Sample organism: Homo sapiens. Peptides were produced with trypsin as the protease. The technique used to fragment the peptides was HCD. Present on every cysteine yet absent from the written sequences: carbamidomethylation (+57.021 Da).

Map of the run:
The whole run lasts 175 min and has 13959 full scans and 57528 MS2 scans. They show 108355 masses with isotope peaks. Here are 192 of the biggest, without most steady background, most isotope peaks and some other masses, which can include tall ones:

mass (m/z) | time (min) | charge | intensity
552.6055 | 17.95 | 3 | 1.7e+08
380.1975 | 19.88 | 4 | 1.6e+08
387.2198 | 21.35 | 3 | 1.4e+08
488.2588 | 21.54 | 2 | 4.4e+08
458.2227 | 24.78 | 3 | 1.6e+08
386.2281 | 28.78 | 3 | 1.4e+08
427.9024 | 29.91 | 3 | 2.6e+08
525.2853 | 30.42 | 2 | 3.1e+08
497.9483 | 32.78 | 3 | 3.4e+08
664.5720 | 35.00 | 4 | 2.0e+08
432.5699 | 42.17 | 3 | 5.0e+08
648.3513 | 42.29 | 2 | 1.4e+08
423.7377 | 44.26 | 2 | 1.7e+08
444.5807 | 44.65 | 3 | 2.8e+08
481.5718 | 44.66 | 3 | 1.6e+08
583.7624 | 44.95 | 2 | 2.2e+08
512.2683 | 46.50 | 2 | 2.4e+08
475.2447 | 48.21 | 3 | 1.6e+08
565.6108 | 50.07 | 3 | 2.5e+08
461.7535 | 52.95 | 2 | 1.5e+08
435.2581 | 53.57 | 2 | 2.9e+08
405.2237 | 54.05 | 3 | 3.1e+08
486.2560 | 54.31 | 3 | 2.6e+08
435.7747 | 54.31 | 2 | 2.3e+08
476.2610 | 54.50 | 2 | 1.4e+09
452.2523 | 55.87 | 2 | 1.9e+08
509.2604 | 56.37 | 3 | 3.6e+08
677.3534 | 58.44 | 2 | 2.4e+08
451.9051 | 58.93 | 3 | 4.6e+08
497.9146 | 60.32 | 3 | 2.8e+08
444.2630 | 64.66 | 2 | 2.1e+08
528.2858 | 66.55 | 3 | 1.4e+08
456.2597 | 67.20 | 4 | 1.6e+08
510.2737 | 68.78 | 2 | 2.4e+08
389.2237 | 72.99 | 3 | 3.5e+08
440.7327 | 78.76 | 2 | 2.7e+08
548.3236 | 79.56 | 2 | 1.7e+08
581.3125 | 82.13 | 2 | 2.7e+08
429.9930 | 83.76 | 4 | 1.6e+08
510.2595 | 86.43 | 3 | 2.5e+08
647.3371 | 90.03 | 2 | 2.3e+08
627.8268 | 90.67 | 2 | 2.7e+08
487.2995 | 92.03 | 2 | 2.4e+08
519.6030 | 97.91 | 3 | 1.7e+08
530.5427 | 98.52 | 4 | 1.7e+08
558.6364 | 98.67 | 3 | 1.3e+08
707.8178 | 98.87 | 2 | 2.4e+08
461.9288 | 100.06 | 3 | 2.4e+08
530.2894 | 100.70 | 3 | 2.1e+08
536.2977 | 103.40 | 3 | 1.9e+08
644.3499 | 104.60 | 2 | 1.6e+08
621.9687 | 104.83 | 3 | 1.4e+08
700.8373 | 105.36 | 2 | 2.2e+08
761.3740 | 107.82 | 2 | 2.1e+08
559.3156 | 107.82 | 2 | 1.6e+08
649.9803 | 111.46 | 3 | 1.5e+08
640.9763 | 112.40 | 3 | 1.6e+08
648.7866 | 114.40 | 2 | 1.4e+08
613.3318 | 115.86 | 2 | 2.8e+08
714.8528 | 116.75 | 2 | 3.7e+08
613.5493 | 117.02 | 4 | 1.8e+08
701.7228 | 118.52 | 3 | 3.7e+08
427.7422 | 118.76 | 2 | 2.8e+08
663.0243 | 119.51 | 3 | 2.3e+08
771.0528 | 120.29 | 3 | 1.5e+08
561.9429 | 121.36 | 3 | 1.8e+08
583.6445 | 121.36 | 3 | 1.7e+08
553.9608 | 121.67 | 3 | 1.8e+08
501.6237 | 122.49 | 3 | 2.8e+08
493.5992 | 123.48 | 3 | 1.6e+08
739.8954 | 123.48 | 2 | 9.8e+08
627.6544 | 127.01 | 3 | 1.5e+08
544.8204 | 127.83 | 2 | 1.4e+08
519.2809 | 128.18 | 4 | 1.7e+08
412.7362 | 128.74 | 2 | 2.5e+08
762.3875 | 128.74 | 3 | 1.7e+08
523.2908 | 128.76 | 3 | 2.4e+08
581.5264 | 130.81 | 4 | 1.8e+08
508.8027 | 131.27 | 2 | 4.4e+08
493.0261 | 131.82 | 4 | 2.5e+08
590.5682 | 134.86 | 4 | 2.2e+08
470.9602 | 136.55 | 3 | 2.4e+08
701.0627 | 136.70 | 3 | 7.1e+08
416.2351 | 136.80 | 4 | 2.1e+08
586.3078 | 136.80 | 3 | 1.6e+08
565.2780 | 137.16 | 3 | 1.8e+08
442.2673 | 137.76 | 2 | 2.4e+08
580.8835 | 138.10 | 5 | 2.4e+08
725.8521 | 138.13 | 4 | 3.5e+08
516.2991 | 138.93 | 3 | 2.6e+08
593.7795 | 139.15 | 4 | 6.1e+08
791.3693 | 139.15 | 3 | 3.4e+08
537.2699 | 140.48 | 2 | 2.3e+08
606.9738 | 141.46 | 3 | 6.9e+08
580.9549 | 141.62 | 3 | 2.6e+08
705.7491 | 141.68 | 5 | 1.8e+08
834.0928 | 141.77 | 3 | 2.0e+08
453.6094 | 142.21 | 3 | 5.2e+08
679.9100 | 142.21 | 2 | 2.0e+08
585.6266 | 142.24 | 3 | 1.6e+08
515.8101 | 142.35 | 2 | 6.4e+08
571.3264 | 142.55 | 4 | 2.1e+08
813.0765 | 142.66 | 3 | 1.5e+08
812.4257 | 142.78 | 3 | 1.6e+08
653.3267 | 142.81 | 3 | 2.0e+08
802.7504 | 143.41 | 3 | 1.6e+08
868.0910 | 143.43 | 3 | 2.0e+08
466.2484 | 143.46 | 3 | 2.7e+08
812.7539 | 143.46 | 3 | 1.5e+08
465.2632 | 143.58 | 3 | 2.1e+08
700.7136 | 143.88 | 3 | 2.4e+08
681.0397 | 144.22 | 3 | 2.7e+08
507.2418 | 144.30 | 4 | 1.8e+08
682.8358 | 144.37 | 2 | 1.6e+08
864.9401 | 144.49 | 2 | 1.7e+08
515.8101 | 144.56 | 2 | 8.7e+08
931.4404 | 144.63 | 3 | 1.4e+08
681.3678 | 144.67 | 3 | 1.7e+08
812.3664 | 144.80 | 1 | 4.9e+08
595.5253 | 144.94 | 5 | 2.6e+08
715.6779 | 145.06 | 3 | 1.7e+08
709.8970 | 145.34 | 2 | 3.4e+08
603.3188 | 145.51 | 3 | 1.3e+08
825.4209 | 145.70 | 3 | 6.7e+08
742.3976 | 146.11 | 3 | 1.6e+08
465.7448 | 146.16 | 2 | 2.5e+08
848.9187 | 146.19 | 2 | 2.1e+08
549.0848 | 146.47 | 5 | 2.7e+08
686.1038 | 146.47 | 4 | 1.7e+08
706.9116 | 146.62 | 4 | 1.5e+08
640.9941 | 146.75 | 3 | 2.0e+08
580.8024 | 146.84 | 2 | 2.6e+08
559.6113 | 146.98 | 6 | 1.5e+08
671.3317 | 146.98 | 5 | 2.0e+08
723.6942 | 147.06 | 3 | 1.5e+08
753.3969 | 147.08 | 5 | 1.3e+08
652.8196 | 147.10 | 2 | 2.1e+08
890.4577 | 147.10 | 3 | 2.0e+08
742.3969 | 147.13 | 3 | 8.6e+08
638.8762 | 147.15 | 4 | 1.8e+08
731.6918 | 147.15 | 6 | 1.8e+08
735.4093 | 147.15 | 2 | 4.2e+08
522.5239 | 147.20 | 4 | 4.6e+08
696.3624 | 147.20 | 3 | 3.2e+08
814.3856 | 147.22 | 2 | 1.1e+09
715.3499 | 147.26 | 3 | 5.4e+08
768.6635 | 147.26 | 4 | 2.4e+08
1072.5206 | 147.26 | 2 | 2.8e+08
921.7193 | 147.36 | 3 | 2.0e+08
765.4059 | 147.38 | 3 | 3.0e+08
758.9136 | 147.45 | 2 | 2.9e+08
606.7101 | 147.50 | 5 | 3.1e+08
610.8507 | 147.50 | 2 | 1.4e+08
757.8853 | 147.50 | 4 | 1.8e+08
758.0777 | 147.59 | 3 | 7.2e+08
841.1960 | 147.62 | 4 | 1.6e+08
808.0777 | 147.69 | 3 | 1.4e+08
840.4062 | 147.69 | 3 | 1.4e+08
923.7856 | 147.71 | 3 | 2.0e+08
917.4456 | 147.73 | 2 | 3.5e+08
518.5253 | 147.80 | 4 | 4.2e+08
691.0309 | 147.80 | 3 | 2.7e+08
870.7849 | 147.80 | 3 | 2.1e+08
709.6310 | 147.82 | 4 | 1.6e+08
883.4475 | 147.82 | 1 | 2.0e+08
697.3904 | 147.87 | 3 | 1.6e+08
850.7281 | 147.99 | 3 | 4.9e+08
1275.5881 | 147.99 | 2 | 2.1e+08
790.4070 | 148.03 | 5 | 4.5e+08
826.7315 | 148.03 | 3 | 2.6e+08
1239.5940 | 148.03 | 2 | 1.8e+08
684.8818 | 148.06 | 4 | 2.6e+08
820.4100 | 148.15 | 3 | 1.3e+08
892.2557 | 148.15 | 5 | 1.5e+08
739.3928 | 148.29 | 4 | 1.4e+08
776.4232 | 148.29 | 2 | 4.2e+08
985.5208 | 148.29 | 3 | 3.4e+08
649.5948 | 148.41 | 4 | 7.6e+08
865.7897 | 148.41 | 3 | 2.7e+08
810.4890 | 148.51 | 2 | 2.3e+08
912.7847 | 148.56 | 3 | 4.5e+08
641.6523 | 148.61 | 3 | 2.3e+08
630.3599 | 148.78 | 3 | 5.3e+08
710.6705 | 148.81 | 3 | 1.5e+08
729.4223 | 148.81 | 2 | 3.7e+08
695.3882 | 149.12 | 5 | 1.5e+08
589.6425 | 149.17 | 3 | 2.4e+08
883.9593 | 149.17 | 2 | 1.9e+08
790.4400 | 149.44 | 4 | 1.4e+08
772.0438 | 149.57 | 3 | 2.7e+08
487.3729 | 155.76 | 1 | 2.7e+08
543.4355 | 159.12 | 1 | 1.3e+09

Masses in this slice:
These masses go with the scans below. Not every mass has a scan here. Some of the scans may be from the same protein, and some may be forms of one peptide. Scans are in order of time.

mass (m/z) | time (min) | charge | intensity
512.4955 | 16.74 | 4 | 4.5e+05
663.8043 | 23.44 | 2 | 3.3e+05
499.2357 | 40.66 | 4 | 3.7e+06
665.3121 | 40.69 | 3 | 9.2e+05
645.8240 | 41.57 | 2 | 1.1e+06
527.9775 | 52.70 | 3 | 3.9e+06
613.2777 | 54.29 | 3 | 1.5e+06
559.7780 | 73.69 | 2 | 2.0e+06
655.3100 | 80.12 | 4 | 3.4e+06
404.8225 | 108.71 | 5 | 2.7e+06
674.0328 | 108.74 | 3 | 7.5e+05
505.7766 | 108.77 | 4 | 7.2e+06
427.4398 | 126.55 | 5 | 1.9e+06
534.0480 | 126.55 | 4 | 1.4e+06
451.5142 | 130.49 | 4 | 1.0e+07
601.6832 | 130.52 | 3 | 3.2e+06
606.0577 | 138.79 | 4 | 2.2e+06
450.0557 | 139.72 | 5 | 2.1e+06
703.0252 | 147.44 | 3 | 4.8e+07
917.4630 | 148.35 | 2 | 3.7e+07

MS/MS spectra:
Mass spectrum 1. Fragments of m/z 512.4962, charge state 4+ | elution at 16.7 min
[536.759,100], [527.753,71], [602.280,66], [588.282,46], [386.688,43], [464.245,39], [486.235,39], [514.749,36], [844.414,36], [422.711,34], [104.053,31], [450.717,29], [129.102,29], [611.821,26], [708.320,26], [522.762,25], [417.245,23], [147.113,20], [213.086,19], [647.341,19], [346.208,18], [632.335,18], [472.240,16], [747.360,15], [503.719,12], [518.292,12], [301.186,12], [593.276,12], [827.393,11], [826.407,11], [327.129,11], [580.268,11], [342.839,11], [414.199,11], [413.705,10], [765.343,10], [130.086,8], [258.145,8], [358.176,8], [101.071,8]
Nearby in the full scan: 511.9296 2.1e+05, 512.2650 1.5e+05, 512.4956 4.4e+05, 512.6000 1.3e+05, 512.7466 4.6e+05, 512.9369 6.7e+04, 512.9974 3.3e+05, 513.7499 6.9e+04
Candidates:
1) RERNTDQATMPDNTAAQK - confident, 99%
What each peak is: Q immonium = 101.071, M immonium = 104.053, y1-H2O+ = 129.102, y1-NH3+ = 130.086, y1+ = 147.113, PD internal = 213.086, y2-NH3+ = 258.145, PDN internal = 327.129, y3+ = 346.208, b9+++ = 358.176, b6++ = 386.688, y8-H2O++ = 413.705, y8-NH3++ = 414.199, y4+ = 417.245, y8++ = 422.711, b7++ = 450.717, b8++ = 486.235, y5+ = 518.292, b9-H2O++ = 527.753, b9++ = 536.759, b10-H2O++ = 593.276, b10++ = 602.280, y6+ = 632.335, b12++ = 708.320, y7+ = 747.360, b13++ = 765.343, y8-H2O+ = 826.407, y8-NH3+ = 827.393, y8+ = 844.414

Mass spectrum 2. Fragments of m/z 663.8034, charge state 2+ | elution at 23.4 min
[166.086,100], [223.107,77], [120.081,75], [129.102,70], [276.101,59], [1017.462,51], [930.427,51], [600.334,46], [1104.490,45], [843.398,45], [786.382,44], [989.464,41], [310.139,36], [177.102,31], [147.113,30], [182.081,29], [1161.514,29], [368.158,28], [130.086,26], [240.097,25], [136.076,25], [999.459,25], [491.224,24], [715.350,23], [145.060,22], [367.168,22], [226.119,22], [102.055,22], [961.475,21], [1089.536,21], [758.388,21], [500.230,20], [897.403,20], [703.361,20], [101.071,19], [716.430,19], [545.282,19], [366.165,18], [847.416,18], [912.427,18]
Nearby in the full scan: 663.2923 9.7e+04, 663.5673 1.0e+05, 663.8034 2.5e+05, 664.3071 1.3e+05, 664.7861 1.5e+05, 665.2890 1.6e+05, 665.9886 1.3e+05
Candidates:
1) GGAGGTRSAAGSSSGF - fairly confident, 90%
What each peak is: F immonium = 120.081, GS internal = 145.060, y1+ = 166.086, y2+ = 223.107, y3+ = 310.139, b13-H2O++ = 500.230, b9+ = 715.350, a10+ = 758.388, b10+ = 786.382, b11+ = 843.398, b12-H2O+ = 912.427, b12+ = 930.427, a13+ = 989.464, b13-H2O+ = 999.459, b13+ = 1017.462, b14+ = 1104.490, b15+ = 1161.514

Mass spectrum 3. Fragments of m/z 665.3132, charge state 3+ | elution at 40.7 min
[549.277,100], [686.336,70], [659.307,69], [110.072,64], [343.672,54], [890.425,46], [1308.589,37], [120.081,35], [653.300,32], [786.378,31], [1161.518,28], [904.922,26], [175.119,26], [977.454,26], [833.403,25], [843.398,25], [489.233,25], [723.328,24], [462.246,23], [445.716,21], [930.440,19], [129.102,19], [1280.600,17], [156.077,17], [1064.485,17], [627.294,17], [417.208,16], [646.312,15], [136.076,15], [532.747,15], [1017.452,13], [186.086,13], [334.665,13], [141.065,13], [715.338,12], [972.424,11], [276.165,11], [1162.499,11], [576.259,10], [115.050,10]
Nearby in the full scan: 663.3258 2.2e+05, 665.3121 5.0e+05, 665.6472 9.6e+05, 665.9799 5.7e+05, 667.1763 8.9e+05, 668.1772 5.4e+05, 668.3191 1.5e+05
Against scan 2, the neutral mass is about 667.33 Da heavier. Shared peaks include that scan's b9+, b10+, b11+, b12+ and b15+. Moved by the same mass: scan 2's y1+ to 833.403 (y6+ here), y2+ to 890.425 (y7+ here), y3+ to 977.454 (y8+ here).
Candidates:
1) GGAGGTRSAAGSSSGFHSWTR - confident, 99%
What each peak is: H immonium = 110.072, b2+ = 115.050, F immonium = 120.081, y1+ = 175.119, b3+ = 186.086, y2+ = 276.165, y5-H2O++ = 334.665, y5++ = 343.672, y6++ = 417.208, y7++ = 445.716, y3+ = 462.246, y8++ = 489.233, y9++ = 532.747, y4+ = 549.277, y10++ = 576.259, y19+++ = 627.294, p-H2O+++ = 659.307, y5+ = 686.336, b9+ = 715.338, b17++ = 723.328, b10+ = 786.378, y6+ = 833.403, b11+ = 843.398, y7+ = 890.425, y18++ = 904.922, b12+ = 930.440, y8+ = 977.454, y9+ = 1064.485, b15+ = 1161.518, a16+ = 1280.600, b16+ = 1308.589

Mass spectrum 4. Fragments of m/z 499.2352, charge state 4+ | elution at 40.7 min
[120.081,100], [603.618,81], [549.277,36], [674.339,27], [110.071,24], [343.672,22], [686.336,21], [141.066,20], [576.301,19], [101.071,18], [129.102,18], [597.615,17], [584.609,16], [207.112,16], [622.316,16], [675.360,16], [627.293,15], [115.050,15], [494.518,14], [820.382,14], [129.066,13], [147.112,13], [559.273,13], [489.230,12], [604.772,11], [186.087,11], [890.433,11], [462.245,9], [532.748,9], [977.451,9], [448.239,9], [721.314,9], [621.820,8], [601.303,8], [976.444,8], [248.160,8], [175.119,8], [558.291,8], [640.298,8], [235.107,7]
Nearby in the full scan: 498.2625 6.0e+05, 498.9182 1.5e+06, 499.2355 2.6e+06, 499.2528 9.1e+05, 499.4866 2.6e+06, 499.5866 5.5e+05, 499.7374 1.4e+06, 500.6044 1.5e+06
The same neutral mass as scan 3, at another charge and at about the same time. Shared peaks include that scan's y4+, y5+, y5++, y7+, y8+, y8++, y9++ and y19+++.
Candidates:
1) GGAGGTRSAAGSSSGFHSWTR - confident, 99%
What each peak is: GA-CO internal = 101.071, H immonium = 110.071, b2+ = 115.050, F immonium = 120.081, GA internal = 129.066, y1+ = 175.119, b3+ = 186.087, y5++ = 343.672, y3+ = 462.245, y8++ = 489.230, y9++ = 532.748, y4+ = 549.277, y17+++ = 584.609, y18+++ = 603.618, y11++ = 604.772, y19+++ = 627.293, y12++ = 640.298, y5+ = 686.336, y7+ = 890.433, y8+ = 977.451

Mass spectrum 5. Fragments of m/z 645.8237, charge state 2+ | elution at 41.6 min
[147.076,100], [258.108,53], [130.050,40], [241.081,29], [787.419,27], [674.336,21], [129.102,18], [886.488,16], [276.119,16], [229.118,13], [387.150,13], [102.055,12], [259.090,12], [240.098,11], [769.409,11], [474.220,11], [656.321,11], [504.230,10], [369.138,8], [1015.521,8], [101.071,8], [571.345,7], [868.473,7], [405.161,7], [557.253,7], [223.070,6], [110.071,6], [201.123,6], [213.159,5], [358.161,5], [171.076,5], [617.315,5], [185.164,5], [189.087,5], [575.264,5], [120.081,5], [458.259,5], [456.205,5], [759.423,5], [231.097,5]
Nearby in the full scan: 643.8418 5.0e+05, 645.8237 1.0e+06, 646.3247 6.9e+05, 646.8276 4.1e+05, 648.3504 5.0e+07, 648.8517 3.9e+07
Candidates:
1) SEKETVIVEEQ - confident, 99%
What each peak is: Q immonium = 101.071, E immonium = 102.055, y1-NH3+ = 130.050, y1+ = 147.076, VI-CO internal = 185.164, a2+ = 189.087, TV internal = 201.123, VI internal = 213.159, VE internal = 229.118, ET internal = 231.097, y2-H2O+ = 258.108, y2-NH3+ = 259.090, y2+ = 276.119, VEE internal = 358.161, y3-H2O+ = 387.150, y3+ = 405.161, b4-H2O+ = 456.205, KETV internal = 458.259, b4+ = 474.220, y4+ = 504.230, b5-H2O+ = 557.253, b5+ = 575.264, y5+ = 617.315, b6-H2O+ = 656.321, b6+ = 674.336, a7+ = 759.423, b7-H2O+ = 769.409, b7+ = 787.419, b8-H2O+ = 868.473, b8+ = 886.488, b9+ = 1015.521

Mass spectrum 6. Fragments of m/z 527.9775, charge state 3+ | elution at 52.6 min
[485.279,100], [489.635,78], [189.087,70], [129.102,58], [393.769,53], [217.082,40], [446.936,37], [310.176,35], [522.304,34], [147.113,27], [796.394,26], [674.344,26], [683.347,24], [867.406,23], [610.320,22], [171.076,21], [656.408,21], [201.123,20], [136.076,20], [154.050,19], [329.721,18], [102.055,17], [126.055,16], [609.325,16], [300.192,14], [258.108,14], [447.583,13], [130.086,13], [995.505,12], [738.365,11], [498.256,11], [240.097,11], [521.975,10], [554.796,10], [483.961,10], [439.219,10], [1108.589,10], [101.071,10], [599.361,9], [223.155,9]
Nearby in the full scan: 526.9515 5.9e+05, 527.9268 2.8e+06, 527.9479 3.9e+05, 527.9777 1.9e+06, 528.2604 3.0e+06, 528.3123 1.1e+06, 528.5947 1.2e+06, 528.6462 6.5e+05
Candidates: unknown
A peptide near this m/z would explain some peaks: SEEQLKEEGIEYK (3+, m/z 527.93): y1+ = 147.113, b2+ = 217.082, y2+ = 310.176, y3+ = 439.219, y5+ = 609.325, y6+ = 738.365, y7+ = 867.406, y8+ = 995.505, y9+ = 1108.589

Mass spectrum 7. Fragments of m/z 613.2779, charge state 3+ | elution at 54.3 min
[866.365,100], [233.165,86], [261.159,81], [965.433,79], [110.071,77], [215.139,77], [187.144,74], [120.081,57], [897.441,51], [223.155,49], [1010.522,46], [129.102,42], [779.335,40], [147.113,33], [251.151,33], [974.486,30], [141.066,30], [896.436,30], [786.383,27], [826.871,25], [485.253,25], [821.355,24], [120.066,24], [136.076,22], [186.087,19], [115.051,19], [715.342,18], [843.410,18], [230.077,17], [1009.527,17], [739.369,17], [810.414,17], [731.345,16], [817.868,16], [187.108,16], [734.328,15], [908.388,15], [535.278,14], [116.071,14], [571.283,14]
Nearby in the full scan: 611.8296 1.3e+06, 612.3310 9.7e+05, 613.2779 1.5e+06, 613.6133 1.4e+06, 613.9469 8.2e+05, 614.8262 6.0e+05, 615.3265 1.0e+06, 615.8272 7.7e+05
Against scan 4, this peptide measures about 156.10 Da lighter. The peaks in common include that scan's b2+ and b3+. Shifted by that mass: scan 4's y7+ to 734.328 (y6+ here), y8+ to 821.355 (y7+ here).
Candidates:
1) GGAGGTRSAAGSSSGFHSWT - fairly confident, 90%
What each peak is: H immonium = 110.071, b2+ = 115.051, y1+ = 120.066, F immonium = 120.081, b3+ = 186.087, b9+ = 715.342, y6+ = 734.328, b10+ = 786.383, y17-H2O++ = 817.868, y7+ = 821.355, y17++ = 826.871, b11+ = 843.410, y8+ = 908.388

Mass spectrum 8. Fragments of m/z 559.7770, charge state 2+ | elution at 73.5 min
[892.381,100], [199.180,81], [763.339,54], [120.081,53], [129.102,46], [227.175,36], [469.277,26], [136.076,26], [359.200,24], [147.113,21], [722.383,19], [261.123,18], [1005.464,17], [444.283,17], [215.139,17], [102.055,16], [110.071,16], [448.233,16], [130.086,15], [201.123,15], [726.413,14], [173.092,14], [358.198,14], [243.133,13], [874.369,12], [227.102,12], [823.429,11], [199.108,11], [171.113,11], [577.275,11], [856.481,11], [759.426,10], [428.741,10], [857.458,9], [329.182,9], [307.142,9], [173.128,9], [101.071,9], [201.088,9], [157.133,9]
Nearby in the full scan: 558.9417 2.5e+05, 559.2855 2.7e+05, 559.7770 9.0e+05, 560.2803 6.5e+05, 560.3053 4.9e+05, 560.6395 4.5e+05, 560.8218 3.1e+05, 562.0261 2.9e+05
Candidates:
1) LLEGEECRI - fairly confident, 85%
2) LLEGEECRL - doubtful, 15%
What each peak is for the leading candidate: E immonium = 102.055, a2+ = 199.180, b2+ = 227.175, y3+ = 448.233, y4+ = 577.275, y6+ = 763.339, y7-H2O+ = 874.369, y7+ = 892.381, y8+ = 1005.464

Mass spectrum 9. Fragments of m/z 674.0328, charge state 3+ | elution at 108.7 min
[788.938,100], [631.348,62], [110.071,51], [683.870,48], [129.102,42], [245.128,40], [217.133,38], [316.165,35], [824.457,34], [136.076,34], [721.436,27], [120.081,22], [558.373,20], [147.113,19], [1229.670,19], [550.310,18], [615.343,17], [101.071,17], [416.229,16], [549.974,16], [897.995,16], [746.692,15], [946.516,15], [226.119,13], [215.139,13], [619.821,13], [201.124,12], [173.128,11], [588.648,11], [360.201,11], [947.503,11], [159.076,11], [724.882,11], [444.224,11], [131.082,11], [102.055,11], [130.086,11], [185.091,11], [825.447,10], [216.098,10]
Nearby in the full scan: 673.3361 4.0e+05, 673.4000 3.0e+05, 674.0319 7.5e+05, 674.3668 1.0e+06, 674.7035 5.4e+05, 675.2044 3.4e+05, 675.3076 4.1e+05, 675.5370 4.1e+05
Candidates:
1) GAPFAPLHGGGSLHYALARK - fairly confident, 90%
What each peak is: a2+ = 101.071, H immonium = 110.071, F immonium = 120.081, y1-H2O+ = 129.102, y1-NH3+ = 130.086, Y immonium = 136.076, y1+ = 147.113, SL-CO internal = 173.128, SL internal = 201.124, PF-CO internal = 217.133, b3+ = 226.119, PF internal = 245.128, APF internal = 316.165, a5+ = 416.229, b5+ = 444.224, y5+ = 558.373, y12++ = 615.343, y18+++ = 631.348, y13++ = 683.870, y6+ = 721.436, y15++ = 788.938, y16++ = 824.457, y17++ = 897.995, y18++ = 946.516, y12+ = 1229.670

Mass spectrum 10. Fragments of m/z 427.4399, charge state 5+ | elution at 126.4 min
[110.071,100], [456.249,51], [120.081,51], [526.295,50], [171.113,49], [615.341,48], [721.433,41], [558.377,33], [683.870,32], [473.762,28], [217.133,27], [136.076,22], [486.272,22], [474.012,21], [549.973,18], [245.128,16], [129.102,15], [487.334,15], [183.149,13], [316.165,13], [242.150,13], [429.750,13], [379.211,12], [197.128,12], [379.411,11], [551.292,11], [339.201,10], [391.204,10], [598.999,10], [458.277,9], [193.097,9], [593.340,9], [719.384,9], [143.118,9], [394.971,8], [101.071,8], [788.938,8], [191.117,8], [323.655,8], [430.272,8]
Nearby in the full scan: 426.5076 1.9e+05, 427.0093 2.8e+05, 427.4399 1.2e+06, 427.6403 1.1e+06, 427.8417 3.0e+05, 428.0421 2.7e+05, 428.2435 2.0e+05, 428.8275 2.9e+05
Compared with scan 9, the neutral mass is about 113.09 Da heavier. Shared peaks include that scan's y5+, y6+, y12++, y13++ and y15++. Shifted by that mass: that scan's b3+ to 339.201 (b4+ here).
Candidates:
1) LGAPFAPLHGGGSLHYALARK - confident, 99%
What each peak is: H immonium = 110.071, F immonium = 120.081, y1-H2O+ = 129.102, Y immonium = 136.076, a2+ = 143.118, b2+ = 171.113, PF-CO internal = 217.133, b3+ = 242.150, PF internal = 245.128, APF internal = 316.165, b4+ = 339.201, y18^5 = 379.211, y18^5 isotope = 379.411, y7++ = 429.750, y13+++ = 456.249, a5+ = 458.277, b5+ = 486.272, y4+ = 487.334, y15+++ = 526.295, y16+++ = 549.973, y5+ = 558.377, y17+++ = 598.999, y12++ = 615.341, y13++ = 683.870, y6+ = 721.433, y15++ = 788.938

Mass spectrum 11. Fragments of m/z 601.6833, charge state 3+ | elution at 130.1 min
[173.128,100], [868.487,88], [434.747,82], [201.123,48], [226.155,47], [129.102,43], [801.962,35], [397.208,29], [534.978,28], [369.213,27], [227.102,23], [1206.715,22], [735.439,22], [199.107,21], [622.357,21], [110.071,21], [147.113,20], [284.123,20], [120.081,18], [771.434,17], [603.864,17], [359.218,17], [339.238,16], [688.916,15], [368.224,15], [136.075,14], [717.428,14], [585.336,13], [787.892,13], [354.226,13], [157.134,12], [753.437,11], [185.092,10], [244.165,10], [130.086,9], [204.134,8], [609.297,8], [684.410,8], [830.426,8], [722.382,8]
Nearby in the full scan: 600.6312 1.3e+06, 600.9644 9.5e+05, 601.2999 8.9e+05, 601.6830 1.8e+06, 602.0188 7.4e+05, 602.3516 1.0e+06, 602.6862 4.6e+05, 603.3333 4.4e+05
Candidates:
1) SLPEGLPKIPSVSTHIK - confident, 99%
What each peak is: H immonium = 110.071, y1-H2O+ = 129.102, y1-NH3+ = 130.086, y1+ = 147.113, a2+ = 173.128, PS internal = 185.092, PE-CO internal = 199.107, b2+ = 201.123, PK internal = 226.155, PE internal = 227.102, PEG internal = 284.123, LPK internal = 339.238, LPEG internal = 397.208, y8++ = 434.747, y15+++ = 534.978, y5+ = 585.336, y11++ = 603.864, PSVSTH internal = 609.297, PEGLPK internal = 622.357, y6+ = 684.410, y13++ = 688.916, y14++ = 753.437, y7+ = 771.434, y15++ = 801.962, y8+ = 868.487, y11+ = 1206.715

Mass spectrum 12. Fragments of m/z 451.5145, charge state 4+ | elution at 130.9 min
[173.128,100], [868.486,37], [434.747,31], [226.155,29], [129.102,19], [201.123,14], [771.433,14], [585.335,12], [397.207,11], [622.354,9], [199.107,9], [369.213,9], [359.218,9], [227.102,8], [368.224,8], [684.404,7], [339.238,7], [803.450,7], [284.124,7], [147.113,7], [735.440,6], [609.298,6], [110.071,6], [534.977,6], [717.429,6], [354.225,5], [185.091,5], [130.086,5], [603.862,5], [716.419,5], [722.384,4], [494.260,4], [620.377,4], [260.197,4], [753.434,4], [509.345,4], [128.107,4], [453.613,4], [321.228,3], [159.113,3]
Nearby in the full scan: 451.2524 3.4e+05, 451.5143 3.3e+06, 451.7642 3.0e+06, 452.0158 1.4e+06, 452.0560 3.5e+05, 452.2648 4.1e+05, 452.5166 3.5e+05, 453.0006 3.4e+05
The same neutral mass as scan 11, in a different charge state. Shared peaks include that scan's y5+, y6+, y7+, y8+, y8++, y11++, y14++ and y15+++.
Candidates:
1) SLPEGLPKIPSVSTHIK - confident, 99%
What each peak is: H immonium = 110.071, y1-H2O+ = 129.102, y1-NH3+ = 130.086, y1+ = 147.113, a2+ = 173.128, PS internal = 185.091, PE-CO internal = 199.107, b2+ = 201.123, PK internal = 226.155, PE internal = 227.102, y2+ = 260.197, PEG internal = 284.124, LPK internal = 339.238, LPEG internal = 397.207, y8++ = 434.747, PEGLP internal = 494.260, y15+++ = 534.977, y5+ = 585.335, y11++ = 603.862, PSVSTH internal = 609.298, PEGLPK internal = 622.354, y6+ = 684.404, y14++ = 753.434, y7+ = 771.433, y8+ = 868.486

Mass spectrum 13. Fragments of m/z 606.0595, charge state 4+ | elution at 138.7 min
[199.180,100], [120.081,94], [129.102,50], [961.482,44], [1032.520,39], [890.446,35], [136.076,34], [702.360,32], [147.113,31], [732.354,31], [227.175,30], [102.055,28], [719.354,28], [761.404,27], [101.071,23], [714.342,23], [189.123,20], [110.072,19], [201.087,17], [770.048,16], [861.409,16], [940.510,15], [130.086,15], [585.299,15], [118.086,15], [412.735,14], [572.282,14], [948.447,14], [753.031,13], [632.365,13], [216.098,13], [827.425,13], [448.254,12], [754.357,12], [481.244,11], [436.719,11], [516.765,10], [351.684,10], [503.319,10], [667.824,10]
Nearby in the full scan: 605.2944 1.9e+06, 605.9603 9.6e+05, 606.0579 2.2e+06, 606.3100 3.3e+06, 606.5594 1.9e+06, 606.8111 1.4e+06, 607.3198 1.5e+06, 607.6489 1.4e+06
Candidates:
1) LLEDRLAEFSSQAAEEEEKVK - confident, 99%
What each peak is: Q immonium = 101.071, E immonium = 102.055, F immonium = 120.081, y1-H2O+ = 129.102, y1-NH3+ = 130.086, y1+ = 147.113, a2+ = 199.180, AE internal = 201.087, SQ internal = 216.098, b2+ = 227.175, y7-H2O++ = 436.719, y8++ = 481.244, y4+ = 503.319, y9++ = 516.765, y10-NH3++ = 572.282, y5+ = 632.365, y12++ = 667.824, y19+++ = 732.354, y6+ = 761.404, y20+++ = 770.048, y7+ = 890.446, b8+ = 940.510, y8+ = 961.482, y9+ = 1032.520

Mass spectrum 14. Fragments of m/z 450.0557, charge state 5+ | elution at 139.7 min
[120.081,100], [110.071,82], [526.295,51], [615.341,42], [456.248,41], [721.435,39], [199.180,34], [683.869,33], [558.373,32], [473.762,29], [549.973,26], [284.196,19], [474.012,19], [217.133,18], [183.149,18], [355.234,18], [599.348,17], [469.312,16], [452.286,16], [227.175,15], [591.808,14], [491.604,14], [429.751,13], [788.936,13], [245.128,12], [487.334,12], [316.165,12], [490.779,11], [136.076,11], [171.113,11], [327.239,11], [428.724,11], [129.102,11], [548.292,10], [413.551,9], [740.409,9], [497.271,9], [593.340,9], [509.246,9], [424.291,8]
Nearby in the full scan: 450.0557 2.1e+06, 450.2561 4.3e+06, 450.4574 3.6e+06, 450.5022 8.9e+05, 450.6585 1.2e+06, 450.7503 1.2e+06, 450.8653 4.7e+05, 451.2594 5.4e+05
Against scan 10, the neutral mass is about 113.08 Da heavier. The peaks in common include that scan's y6+, y7++, y12++, y13++, y13+++, y15++, y15+++ and y16+++. Shifted by that mass: that scan's b2+ to 284.196 (b3+ here), b3+ to 355.234 (b4+ here), b4+ to 452.286 (b5+ here), b5+ to 599.348 (b6+ here).
Candidates:
1) LLGAPFAPLHGGGSLHYALARK - confident, 99%
What each peak is: H immonium = 110.071, F immonium = 120.081, y1-H2O+ = 129.102, Y immonium = 136.076, LG internal = 171.113, a2+ = 199.180, PF-CO internal = 217.133, b2+ = 227.175, PF internal = 245.128, b3+ = 284.196, APF internal = 316.165, a4+ = 327.239, b4+ = 355.234, a5+ = 424.291, y7++ = 429.751, b5+ = 452.286, y13+++ = 456.248, y4+ = 487.334, y15+++ = 526.295, y16+++ = 549.973, y5+ = 558.373, b6+ = 599.348, y12++ = 615.341, y13++ = 683.869, y6+ = 721.435, y14++ = 740.409, y15++ = 788.936

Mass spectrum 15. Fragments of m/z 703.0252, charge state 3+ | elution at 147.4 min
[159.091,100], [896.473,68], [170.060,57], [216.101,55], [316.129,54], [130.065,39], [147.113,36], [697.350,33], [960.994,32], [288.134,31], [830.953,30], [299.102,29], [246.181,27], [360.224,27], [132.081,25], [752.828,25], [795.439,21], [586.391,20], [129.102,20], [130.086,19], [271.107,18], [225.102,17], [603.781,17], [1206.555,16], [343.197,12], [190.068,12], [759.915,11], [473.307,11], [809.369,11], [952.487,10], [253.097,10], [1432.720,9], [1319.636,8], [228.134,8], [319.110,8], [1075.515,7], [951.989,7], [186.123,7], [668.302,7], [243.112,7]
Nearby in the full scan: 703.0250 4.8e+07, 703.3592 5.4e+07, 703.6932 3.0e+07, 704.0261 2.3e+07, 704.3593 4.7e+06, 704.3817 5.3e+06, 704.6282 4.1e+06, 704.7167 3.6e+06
Candidates:
1) WEMAAQLREYQDLLNVK - confident, 99%
What each peak is: y1-H2O+ = 129.102, y1-NH3+ = 130.086, y1+ = 147.113, W immonium = 159.091, LN internal = 228.134, y2+ = 246.181, a2+ = 288.134, b2+ = 316.129, y3-NH3+ = 343.197, y3+ = 360.224, y4+ = 473.307, y5+ = 586.391, p-NH3+++ = 697.350, b12-NH3++ = 752.828, y12++ = 759.915, y13++ = 795.439, b13-NH3++ = 809.369, y14++ = 830.953, y15++ = 896.473, y16-H2O++ = 951.989, y16-NH3++ = 952.487, y16++ = 960.994

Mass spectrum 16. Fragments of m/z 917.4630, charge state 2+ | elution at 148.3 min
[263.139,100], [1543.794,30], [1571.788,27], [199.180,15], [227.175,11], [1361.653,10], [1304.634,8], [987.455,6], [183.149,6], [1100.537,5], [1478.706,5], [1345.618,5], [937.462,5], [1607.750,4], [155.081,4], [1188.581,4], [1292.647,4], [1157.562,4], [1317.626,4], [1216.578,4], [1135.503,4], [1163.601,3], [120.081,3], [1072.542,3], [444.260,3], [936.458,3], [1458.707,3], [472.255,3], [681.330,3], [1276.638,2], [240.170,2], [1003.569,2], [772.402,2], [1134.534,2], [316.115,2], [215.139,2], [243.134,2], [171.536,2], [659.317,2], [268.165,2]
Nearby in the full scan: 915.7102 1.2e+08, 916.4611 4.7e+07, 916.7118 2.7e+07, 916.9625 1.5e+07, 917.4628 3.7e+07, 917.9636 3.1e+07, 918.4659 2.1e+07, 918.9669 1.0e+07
Against scan 8, this peptide measures about 715.37 Da heavier. Recurring here: that scan's b2+. Moved by the same mass: that scan's y3+ to 1163.601 (y10+ here), y4+ to 1292.647 (y11+ here), y6+ to 1478.706 (y13+ here), y7+ to 1607.750 (y14+ here).
Candidates:
1) LLEGEECRIGFGPIPF - confident, 99%
What each peak is: F immonium = 120.081, GP internal = 155.081, a2+ = 199.180, LE-CO internal = 215.139, b2+ = 227.175, LE internal = 243.134, y2+ = 263.139, GPI internal = 268.165, EGE internal = 316.115, b12++ = 681.330, b8+ = 987.455, y9+ = 1003.569, a9+ = 1072.542, b9+ = 1100.537, b10+ = 1157.562, y10+ = 1163.601, a11+ = 1276.638, y11+ = 1292.647, b11+ = 1304.634, b12+ = 1361.653, b13+ = 1458.707, y13+ = 1478.706, a14+ = 1543.794, b14+ = 1571.788, y14+ = 1607.750

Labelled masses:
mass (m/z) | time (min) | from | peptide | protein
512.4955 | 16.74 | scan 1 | RERNTDQATMPDNTAAQK | MYH14
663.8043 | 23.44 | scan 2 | GGAGGTRSAAGSSSGF | NEFH
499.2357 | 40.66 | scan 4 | GGAGGTRSAAGSSSGFHSWTR | NEFH
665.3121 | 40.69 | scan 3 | GGAGGTRSAAGSSSGFHSWTR | NEFH
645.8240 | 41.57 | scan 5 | SEKETVIVEEQ | NEFH
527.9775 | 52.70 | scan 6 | unknown | -
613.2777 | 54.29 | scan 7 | GGAGGTRSAAGSSSGFHSWT | NEFH
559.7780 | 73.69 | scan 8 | LLEGEECRI | NEFH (or a close relative)
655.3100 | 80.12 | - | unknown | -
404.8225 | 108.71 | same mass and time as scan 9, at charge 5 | GAPFAPLHGGGSLHYALARK | NEFH
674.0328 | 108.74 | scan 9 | GAPFAPLHGGGSLHYALARK | NEFH
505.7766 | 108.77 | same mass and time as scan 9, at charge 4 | GAPFAPLHGGGSLHYALARK | NEFH
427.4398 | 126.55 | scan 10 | LGAPFAPLHGGGSLHYALARK | NEFH
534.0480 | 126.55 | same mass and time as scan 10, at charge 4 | LGAPFAPLHGGGSLHYALARK | NEFH
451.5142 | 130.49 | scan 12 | SLPEGLPKIPSVSTHIK | NEFH
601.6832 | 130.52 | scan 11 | SLPEGLPKIPSVSTHIK | NEFH
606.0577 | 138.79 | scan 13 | LLEDRLAEFSSQAAEEEEKVK | MYH14
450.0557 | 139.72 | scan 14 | LLGAPFAPLHGGGSLHYALARK | NEFH
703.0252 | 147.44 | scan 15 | WEMAAQLREYQDLLNVK | NEFH
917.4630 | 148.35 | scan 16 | LLEGEECRIGFGPIPF | NEFH

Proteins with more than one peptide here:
- Scans 1 and 13: 2 peptides of Myosin-14 (MYH14, Q7Z406). These scans cover residues 382-399 and 1020-1040 of its 1995 residues.
- Scans 2, 3, 4, 5, 7, 8, 9, 10, 11, 12, 14, 15 and 16: 11 peptides of Neurofilament heavy polypeptide (NEFH, P12036). These scans cover residues 10-52, 376-392, 405-437 and 450-460 of its 1020 residues. 1 of the peptides could also come from a close relative.